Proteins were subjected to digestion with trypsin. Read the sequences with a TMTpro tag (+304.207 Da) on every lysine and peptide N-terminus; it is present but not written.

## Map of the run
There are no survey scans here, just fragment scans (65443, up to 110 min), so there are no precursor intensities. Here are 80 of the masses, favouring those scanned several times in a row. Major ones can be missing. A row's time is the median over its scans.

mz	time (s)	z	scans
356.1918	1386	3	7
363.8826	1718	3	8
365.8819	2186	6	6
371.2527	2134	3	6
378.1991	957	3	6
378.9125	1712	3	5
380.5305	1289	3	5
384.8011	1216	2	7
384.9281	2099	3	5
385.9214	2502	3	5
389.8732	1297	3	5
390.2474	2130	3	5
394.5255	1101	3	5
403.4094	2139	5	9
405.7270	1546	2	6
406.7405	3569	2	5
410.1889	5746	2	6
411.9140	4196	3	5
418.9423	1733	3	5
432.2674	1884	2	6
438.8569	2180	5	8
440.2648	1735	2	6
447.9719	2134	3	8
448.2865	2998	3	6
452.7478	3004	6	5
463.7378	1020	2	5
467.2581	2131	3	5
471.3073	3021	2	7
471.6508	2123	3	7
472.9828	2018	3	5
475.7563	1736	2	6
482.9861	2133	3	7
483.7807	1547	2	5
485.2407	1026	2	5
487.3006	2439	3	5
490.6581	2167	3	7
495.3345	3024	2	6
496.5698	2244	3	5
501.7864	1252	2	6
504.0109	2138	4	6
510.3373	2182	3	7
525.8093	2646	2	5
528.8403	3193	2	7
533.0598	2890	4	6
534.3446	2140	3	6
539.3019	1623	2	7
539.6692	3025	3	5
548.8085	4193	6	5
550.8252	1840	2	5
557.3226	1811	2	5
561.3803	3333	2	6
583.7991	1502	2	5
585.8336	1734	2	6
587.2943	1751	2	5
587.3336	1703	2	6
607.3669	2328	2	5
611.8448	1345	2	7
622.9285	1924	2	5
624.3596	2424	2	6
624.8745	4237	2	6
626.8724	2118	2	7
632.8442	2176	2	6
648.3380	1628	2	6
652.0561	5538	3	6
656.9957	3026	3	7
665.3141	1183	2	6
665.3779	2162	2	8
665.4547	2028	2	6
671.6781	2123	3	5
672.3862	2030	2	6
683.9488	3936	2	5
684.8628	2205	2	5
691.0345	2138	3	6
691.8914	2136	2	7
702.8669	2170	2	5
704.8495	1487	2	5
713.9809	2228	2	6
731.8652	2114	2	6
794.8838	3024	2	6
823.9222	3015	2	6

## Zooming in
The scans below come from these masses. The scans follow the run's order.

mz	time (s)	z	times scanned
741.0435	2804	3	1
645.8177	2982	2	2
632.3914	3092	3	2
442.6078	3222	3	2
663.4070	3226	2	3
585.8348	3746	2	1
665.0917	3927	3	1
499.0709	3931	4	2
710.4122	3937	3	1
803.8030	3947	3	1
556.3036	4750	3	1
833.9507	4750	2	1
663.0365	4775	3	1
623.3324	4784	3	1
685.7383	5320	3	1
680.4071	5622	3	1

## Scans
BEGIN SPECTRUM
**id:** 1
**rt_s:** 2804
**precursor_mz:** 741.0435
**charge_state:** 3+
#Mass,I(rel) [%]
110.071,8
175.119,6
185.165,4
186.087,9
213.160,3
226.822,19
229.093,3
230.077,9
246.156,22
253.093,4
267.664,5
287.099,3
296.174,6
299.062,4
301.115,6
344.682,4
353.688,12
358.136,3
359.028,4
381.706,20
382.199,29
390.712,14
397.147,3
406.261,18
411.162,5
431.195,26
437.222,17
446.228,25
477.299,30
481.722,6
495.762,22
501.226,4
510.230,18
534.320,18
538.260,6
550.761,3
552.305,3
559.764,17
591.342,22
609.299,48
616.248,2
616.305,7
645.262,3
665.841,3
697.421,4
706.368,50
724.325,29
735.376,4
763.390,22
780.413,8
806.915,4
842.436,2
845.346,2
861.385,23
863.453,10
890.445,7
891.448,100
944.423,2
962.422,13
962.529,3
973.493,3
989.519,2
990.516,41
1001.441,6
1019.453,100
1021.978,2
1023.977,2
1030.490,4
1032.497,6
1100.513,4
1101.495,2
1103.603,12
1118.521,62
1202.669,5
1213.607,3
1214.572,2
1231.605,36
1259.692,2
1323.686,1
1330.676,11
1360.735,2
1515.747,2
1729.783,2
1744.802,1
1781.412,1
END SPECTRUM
Top candidate: TAGGDGQVLVGTHDAYEAR, probability 0.99
Assigned peaks:
110.07: immonium H
175.12: y1
185.17: int. VL-CO
186.09: int. GQ
213.16: int. VL
230.08: int. GGD
246.16: y2
253.09: int. HD
287.10: int. GGDG
301.12: int. DGQ
358.14: int. GDGQ
406.26: b1
411.16: int. GTHD
431.20: y7 2+
477.30: b2
481.72: y8 2+
501.23: y9-H2O 2+
510.23: y9 2+
534.32: b3
538.26: y4
550.76: y10-H2O 2+
559.76: y10 2+
591.34: b4
609.30: y5
616.31: y11 2+
665.84: y12 2+
706.37: b5
724.33: y6
763.39: b6
806.92: b14 2+
842.44: b15 2+
861.39: y7
863.45: a7
891.45: b7
944.42: y8-H2O
962.42: y8
973.49: b8-NH3
990.52: b8
1001.44: y9-H2O
1019.45: y9
1100.51: y10-H2O
1101.50: y10-NH3
1103.60: b9
1118.52: y10
1202.67: b10
1214.57: y11-NH3
1231.61: y11
1259.69: b11
1330.68: y12
1360.74: b12
1515.75: y14

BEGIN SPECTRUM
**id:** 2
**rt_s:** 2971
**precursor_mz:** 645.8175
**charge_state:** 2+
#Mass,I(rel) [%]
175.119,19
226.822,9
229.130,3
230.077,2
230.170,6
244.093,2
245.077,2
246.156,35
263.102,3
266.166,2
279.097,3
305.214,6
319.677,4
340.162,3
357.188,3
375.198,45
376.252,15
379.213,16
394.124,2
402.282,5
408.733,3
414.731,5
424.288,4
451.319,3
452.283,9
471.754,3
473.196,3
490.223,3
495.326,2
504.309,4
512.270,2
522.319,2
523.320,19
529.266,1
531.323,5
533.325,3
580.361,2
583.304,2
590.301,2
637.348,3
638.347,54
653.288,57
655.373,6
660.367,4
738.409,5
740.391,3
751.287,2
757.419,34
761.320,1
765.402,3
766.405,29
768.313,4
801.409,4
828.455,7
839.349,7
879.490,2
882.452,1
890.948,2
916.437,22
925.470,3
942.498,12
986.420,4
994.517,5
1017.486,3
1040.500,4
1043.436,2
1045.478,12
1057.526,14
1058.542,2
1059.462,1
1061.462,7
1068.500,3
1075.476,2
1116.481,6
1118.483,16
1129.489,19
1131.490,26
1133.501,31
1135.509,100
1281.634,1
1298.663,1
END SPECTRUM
Top candidate: FADYDEAR, probability 0.99
Assigned peaks:
175.12: y1
229.13: y2-NH3
246.16: y2
305.21: cleaved tag
357.19: y3-H2O
375.20: y3
394.12: int. DYD
424.29: a1
452.28: b1
473.20: y4-NH3
490.22: y4
495.33: a2
523.32: b2
638.35: b3
653.29: y5
751.29: y6-NH3
768.31: y6
801.41: b4
839.35: y7
916.44: b5
1017.49: a6
1045.48: b6

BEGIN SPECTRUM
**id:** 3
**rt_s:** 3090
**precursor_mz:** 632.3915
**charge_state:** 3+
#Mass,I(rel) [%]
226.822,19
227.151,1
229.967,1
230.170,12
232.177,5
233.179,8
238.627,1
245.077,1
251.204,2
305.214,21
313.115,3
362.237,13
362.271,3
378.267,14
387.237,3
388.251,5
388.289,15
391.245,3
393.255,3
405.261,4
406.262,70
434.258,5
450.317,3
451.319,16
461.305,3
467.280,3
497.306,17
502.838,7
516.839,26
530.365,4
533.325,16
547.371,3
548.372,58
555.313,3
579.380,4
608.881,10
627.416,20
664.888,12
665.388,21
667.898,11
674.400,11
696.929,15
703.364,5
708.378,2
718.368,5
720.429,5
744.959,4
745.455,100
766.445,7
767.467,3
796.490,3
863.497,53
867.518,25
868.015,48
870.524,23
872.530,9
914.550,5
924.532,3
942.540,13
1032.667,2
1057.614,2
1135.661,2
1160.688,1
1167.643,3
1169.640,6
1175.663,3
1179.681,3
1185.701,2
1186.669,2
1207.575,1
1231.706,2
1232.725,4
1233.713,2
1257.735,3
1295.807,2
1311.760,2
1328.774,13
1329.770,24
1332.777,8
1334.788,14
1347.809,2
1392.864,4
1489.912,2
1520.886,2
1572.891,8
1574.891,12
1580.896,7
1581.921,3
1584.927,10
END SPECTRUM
Top candidate: TPPKPSMPK, probability 0.99
Assigned peaks:
305.21: cleaved tag
378.27: a1
406.26: b1
451.32: y1
497.31: y8 3+
516.84: b4 2+
530.37: y2-H2O
548.37: y2
608.88: b6 2+
627.42: int. PPK
674.40: b7 2+
696.93: y7 2+
745.46: y8 2+
766.45: y4
863.50: y5
942.54: int. PPKPSM
1032.67: b4
1295.81: y6
1392.86: y7
1489.91: y8

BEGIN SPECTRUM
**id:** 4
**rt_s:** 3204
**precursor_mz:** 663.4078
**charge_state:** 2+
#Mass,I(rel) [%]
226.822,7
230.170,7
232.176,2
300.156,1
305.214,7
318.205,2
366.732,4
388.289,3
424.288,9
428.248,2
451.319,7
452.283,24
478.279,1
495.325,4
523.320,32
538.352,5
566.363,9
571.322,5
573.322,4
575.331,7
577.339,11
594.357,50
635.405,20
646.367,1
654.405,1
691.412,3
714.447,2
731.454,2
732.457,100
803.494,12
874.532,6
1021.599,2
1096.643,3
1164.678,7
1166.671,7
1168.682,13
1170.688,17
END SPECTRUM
Top candidate: FAAPPSK, probability 0.99
Assigned peaks:
305.21: cleaved tag
366.73: y4 2+
424.29: a1
451.32: y1
452.28: b1
495.33: a2
523.32: b2
538.35: y2
566.36: a3
594.36: b3
635.41: y3
654.41: precursor-H2O 2+
691.41: b4
714.45: y4-H2O
732.46: y4
803.49: y5
874.53: y6

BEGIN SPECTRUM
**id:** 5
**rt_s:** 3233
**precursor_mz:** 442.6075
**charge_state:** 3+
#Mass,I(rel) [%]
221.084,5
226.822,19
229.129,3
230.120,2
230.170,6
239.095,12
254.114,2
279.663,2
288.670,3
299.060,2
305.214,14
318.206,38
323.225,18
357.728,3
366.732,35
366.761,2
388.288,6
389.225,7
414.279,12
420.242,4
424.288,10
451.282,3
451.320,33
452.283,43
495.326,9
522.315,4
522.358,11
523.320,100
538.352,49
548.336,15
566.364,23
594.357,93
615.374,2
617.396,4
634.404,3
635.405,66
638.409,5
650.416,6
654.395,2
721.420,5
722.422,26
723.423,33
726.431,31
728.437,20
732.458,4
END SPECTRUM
Same neutral mass as scan 4, at another charge and at about the same time. Shared peaks include scan 4's b1, b2, b3, y1, y2, y3, y4 and y4 2+.
Top candidate: FAAPPSK, probability 0.99
Assigned peaks:
305.21: cleaved tag
318.21: y3 2+
357.73: y4-H2O 2+
366.73: y4 2+
424.29: a1
451.32: y1
452.28: b1
495.33: a2
523.32: b2
538.35: y2
566.36: a3
594.36: b3
617.40: y3-H2O
635.41: y3
732.46: y4

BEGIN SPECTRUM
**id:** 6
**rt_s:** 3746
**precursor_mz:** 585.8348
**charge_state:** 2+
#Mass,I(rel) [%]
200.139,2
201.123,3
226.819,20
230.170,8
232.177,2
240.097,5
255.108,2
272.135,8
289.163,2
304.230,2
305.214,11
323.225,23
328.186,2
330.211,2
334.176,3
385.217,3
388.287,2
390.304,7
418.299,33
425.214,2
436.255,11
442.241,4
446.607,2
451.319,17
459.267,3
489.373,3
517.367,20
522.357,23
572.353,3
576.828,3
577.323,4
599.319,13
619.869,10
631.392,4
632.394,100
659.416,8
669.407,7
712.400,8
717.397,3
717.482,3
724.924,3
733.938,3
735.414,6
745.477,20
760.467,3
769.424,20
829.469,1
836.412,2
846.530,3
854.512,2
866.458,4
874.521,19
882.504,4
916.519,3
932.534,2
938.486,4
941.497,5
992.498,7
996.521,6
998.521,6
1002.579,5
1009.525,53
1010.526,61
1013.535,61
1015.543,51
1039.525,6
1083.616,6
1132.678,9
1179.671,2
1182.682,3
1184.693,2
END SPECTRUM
Top candidate: MYLGLNR, probability 0.90
Assigned peaks:
272.14: y2-NH3
289.16: y2
305.21: cleaved tag
385.22: y3-NH3
436.26: b1
442.24: y4-NH3
459.27: y4
572.35: y5
576.83: precursor-H2O 2+
577.32: precursor-NH3 2+
599.32: b2
712.40: b3
735.41: y6
769.42: b4
854.51: a5
882.50: b5

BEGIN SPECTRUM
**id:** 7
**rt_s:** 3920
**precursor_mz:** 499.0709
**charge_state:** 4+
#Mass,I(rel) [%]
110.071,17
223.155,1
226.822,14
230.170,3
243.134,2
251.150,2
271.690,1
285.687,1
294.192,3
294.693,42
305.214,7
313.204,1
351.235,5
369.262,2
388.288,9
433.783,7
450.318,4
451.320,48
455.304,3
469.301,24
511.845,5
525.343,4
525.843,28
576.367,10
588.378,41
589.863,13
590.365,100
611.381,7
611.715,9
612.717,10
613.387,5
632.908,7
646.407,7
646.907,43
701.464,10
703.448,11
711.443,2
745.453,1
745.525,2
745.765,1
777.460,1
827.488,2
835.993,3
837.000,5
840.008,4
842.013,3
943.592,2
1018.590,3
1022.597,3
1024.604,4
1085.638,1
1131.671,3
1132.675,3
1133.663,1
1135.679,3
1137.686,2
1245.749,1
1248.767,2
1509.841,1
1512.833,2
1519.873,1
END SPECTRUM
Top candidate: KEALELLHK, probability 0.99
Assigned peaks:
110.07: immonium H
223.16: int. LH-CO
243.13: int. LE
251.15: int. LH
294.69: y2 2+
305.21: cleaved tag
351.24: y3 2+
369.26: b1 2+
433.78: b2 2+
451.32: y1
469.30: b3 2+
525.84: b4 2+
588.38: y2
590.37: b5 2+
646.91: b6 2+
701.46: y3
703.45: b7 2+
943.59: y5

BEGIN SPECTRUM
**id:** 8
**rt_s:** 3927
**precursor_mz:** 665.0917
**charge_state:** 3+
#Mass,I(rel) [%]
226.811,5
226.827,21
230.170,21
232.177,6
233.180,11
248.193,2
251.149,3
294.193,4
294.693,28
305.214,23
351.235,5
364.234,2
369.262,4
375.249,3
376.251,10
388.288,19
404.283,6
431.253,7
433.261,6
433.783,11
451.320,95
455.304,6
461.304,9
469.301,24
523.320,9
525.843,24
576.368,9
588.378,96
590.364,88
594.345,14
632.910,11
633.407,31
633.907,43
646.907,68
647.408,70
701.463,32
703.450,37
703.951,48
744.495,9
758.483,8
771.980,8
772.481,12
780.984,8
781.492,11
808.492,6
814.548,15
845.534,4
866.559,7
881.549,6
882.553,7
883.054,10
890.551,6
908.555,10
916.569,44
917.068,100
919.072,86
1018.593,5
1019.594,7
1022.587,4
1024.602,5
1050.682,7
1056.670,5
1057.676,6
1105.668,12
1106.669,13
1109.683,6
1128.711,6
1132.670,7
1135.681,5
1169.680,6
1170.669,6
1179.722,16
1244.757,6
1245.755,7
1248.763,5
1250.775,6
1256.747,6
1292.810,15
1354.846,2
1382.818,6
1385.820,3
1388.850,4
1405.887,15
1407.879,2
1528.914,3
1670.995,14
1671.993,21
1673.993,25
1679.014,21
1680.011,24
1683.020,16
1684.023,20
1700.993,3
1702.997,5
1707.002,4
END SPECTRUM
Same neutral mass as scan 7, in a different charge state and at about the same time. The peaks in common include that scan's b5 2+, b6 2+, b7 2+, y1, y2, y2 2+, y3 and y3 2+.
Top candidate: KEALELLHK, probability 0.99
Assigned peaks:
294.69: y2 2+
305.21: cleaved tag
351.24: y3 2+
364.23: int. LLH
369.26: b1 2+
433.78: b2 2+
451.32: y1
469.30: b3 2+
525.84: b4 2+
588.38: y2
590.36: b5 2+
646.91: b6 2+
647.41: b6 2+ 13C
701.46: y3
703.45: b7 2+
703.95: b7 2+ 13C
771.98: b8 2+
772.48: b8 2+ 13C
814.55: y4
866.56: b2
1050.68: b4
1056.67: y6
1057.68: y6 13C
1179.72: b5
1256.75: y8
1292.81: b6
1405.89: b7

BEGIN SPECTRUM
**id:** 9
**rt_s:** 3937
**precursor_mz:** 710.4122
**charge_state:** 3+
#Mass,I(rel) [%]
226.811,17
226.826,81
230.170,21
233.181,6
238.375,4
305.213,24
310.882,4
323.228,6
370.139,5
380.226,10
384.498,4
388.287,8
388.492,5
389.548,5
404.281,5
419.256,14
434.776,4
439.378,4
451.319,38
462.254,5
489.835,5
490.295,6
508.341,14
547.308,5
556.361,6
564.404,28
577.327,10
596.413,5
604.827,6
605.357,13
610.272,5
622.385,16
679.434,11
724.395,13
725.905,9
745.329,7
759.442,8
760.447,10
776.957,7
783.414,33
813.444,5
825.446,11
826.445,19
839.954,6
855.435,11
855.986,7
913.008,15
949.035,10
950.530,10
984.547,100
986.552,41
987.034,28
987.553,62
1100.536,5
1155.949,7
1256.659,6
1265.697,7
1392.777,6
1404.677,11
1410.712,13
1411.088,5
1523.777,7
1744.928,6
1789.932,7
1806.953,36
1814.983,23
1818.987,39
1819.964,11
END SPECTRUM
Top candidate: NASFMYKDIK, probability 0.99
Assigned peaks:
305.21: cleaved tag
419.26: b1
451.32: y1
490.30: b2
564.40: y2
577.33: b3
679.43: y3
724.40: b4
725.91: b7 2+
776.96: y7 2+
783.41: b8 2+
839.95: b9 2+
855.44: b5
855.99: y9 2+
Likely interfering peptide: SVNYGPLGYIHNGK/3 at m/z 709.73, with y2 508.34, b3 605.36, y3 622.39, y4 759.44, b5 825.45

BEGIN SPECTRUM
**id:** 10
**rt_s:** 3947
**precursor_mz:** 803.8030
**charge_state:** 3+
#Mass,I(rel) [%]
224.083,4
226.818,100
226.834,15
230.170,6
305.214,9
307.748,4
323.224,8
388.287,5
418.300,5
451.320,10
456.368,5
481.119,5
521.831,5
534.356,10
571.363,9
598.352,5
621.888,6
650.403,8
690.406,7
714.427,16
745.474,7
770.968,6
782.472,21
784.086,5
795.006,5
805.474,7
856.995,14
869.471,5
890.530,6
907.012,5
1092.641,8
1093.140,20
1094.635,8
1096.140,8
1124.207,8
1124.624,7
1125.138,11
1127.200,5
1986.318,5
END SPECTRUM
Top candidate: GKFTVTGQLGDVM(+15.99)K, probability 0.99
Assigned peaks:
305.21: cleaved tag
451.32: y1
521.83: b4 2+
534.36: y2-CH4SO
571.36: b5 2+
598.35: y2
621.89: b6 2+
650.40: b7 2+
714.43: b8 2+
770.97: b9 2+
782.47: precursor-CH4SO 3+
805.47: y5-CH4SO
857.00: b11 2+
869.47: y5

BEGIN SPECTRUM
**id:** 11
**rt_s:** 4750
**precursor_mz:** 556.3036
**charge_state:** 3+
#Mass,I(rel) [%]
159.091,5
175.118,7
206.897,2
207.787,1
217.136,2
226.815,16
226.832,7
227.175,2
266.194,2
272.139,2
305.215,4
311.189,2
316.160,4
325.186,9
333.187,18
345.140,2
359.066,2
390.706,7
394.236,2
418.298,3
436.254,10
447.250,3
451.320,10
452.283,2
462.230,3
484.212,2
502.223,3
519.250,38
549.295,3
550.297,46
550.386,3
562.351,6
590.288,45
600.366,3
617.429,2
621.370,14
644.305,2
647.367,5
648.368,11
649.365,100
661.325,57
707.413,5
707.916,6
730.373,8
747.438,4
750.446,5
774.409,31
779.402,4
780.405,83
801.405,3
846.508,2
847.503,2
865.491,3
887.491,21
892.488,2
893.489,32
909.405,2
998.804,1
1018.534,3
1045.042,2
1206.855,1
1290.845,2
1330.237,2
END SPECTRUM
Top candidate: MNVMLLAAGEGTR, probability 0.99
Assigned peaks:
175.12: y1
227.18: int. LL
305.22: cleaved tag
316.16: y3-NH3
333.19: y3
345.14: int. GEGT
436.25: b1
462.23: y4
502.22: y5-NH3
519.25: y5
550.30: b2
590.29: y6
621.37: a3
644.31: y7-NH3
649.37: b3
661.33: y7
774.41: y8
780.41: b4
865.49: a5
887.49: y9
893.49: b5
1018.53: y10

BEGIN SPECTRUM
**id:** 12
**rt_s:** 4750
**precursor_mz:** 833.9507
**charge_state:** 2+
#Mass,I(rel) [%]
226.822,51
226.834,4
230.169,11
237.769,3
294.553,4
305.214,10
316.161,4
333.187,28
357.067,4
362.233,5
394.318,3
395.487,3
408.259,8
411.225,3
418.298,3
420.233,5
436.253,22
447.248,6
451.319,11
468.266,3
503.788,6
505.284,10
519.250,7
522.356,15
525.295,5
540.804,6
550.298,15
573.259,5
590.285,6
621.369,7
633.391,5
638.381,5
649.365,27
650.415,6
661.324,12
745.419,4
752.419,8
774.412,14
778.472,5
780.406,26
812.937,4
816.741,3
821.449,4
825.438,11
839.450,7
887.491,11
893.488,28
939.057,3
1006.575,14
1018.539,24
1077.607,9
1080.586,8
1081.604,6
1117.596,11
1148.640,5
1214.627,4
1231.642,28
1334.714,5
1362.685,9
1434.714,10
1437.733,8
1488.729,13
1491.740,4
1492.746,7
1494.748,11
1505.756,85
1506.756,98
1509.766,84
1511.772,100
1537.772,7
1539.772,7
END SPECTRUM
The same neutral mass as scan 11, at another charge and at about the same time. Recurring here: scan 11's b5, y3, y5, y6, y7, y8, y9 and y10.
Top candidate: MNVMLLAAGEGTR, probability 0.99
Assigned peaks:
305.21: cleaved tag
316.16: y3-NH3
333.19: y3
408.26: a1
436.25: b1
519.25: y5
550.30: b2
573.26: y6-NH3
590.29: y6
621.37: a3
649.37: b3
661.32: y7
774.41: y8
780.41: b4
825.44: precursor-NH3 2+
887.49: y9
893.49: b5
1006.58: b6
1018.54: y10
1077.61: b7
1117.60: y11
1148.64: b8
1214.63: y12-NH3
1231.64: y12
1334.71: b10
Likely interfering peptide: GYINSLGALTGGQALQQAK/3 at m/z 833.48, with y1 451.32, y2 522.36, b2 525.30, b3 638.38, y3 650.42, b4 752.42, y4 778.47, b5 839.45

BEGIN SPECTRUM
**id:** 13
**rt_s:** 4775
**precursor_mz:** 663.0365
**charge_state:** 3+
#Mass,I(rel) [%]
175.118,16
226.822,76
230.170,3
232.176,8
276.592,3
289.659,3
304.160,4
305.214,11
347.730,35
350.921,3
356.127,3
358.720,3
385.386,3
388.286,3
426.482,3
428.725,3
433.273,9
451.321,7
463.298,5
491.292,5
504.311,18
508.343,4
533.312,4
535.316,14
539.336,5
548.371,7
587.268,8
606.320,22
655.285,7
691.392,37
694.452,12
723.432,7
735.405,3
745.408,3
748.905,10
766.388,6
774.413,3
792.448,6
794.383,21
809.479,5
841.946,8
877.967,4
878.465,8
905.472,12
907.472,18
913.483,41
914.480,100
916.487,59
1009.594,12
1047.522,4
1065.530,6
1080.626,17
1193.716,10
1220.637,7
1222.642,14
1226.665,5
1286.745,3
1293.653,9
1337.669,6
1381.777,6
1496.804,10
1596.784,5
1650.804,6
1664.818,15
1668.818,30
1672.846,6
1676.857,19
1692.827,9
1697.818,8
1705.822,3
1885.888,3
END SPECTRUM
Top candidate: WDGMLASLDSKR, probability 0.99
Assigned peaks:
175.12: y1
305.21: cleaved tag
347.73: y3 2+
463.30: a1
491.29: b1
606.32: b2
691.39: y10 2+
694.45: y3
748.91: y11 2+
766.39: a4
792.45: y4-NH3
794.38: b4
809.48: y4
907.47: b5
1009.59: y6
1047.52: b7-H2O
1065.53: b7
1080.63: y7
1193.72: y8
1293.65: b9
1381.78: y10
1496.80: y11

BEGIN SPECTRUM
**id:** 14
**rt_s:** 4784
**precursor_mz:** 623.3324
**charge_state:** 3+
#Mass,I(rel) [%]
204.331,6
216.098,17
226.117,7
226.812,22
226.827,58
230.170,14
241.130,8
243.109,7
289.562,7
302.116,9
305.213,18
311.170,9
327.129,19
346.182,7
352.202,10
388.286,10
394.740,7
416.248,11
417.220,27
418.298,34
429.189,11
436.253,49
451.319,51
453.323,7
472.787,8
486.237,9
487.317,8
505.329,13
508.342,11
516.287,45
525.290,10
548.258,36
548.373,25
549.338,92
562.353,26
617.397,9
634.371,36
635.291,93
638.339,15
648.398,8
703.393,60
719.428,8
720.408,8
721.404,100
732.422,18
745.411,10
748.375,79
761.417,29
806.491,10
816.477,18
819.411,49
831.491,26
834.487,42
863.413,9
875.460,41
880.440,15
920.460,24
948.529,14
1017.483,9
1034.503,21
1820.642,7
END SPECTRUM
Top candidate: LSESINTALSMANGR, probability 0.50 or LSESINTAISMANGR, probability 0.50
Assigned peaks, assuming the first:
216.10: int. NT
243.11: int. ANG
305.21: cleaved tag
346.18: y3
417.22: y4
418.30: b1
487.32: b2-H2O
505.33: b2
548.26: y5
634.37: b3
635.29: y6
703.39: b4-H2O
721.40: b4
748.38: y7
806.49: a5
816.48: b5-H2O
819.41: y8
834.49: b5
920.46: y9
948.53: b6
1017.48: y10-NH3
1034.50: y10

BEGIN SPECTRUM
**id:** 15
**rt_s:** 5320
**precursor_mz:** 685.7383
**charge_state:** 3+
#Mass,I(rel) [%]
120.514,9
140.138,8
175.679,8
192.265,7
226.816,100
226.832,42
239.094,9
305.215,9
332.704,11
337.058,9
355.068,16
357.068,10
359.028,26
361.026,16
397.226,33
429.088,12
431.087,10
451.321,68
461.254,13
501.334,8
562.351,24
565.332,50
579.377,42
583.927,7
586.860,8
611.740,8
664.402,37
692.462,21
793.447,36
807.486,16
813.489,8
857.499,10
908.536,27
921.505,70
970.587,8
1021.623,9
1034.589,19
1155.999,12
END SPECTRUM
Top candidate: LM(+15.99)VEQILTDLQK, probability 0.99
Assigned peaks:
305.22: cleaved tag
451.32: y1
501.33: b2-CH4SO
562.35: y2-NH3
565.33: b2
579.38: y2
664.40: b3
692.46: y3
793.45: b4
807.49: y4
857.50: b5-CH4SO
908.54: y5
921.51: b5
970.59: b6-CH4SO
1021.62: y6
1034.59: b6

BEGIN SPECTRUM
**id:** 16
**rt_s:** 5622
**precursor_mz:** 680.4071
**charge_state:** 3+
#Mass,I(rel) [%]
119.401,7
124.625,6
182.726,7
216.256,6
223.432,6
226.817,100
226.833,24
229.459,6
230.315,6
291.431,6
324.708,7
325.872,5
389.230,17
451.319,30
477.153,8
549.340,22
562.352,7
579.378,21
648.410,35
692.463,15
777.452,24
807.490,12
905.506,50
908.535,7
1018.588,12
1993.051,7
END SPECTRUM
Relative to scan 15, this peptide measures about 15.99 Da lighter. Shared peaks include scan 15's y1, y2, y3, y4 and y5. Shifted by that mass: scan 15's b2 to 549.34, b3 to 648.41, b4 to 777.45, b5 to 905.51, b6 to 1018.59.
Top candidate: LMVEQILTDLQK, probability 0.99
Assigned peaks:
451.32: y1
549.34: b2
562.35: y2-NH3
579.38: y2
648.41: b3
692.46: y3
777.45: b4
807.49: y4
905.51: b5
908.54: y5
1018.59: b6

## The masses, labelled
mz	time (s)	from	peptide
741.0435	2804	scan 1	TAGGDGQVLVGTHDAYEAR
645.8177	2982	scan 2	FADYDEAR
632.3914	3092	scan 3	TPPKPSMPK
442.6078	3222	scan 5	FAAPPSK
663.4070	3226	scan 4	FAAPPSK
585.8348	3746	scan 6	MYLGLNR
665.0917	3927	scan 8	KEALELLHK
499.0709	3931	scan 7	KEALELLHK
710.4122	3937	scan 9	NASFMYKDIK
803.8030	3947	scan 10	GKFTVTGQLGDVM(+15.99)K
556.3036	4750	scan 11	MNVMLLAAGEGTR
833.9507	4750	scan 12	MNVMLLAAGEGTR
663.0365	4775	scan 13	WDGMLASLDSKR
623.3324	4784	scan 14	LSESINTALSMANGR (I or L uncertain)
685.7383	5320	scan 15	LM(+15.99)VEQILTDLQK
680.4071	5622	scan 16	LMVEQILTDLQK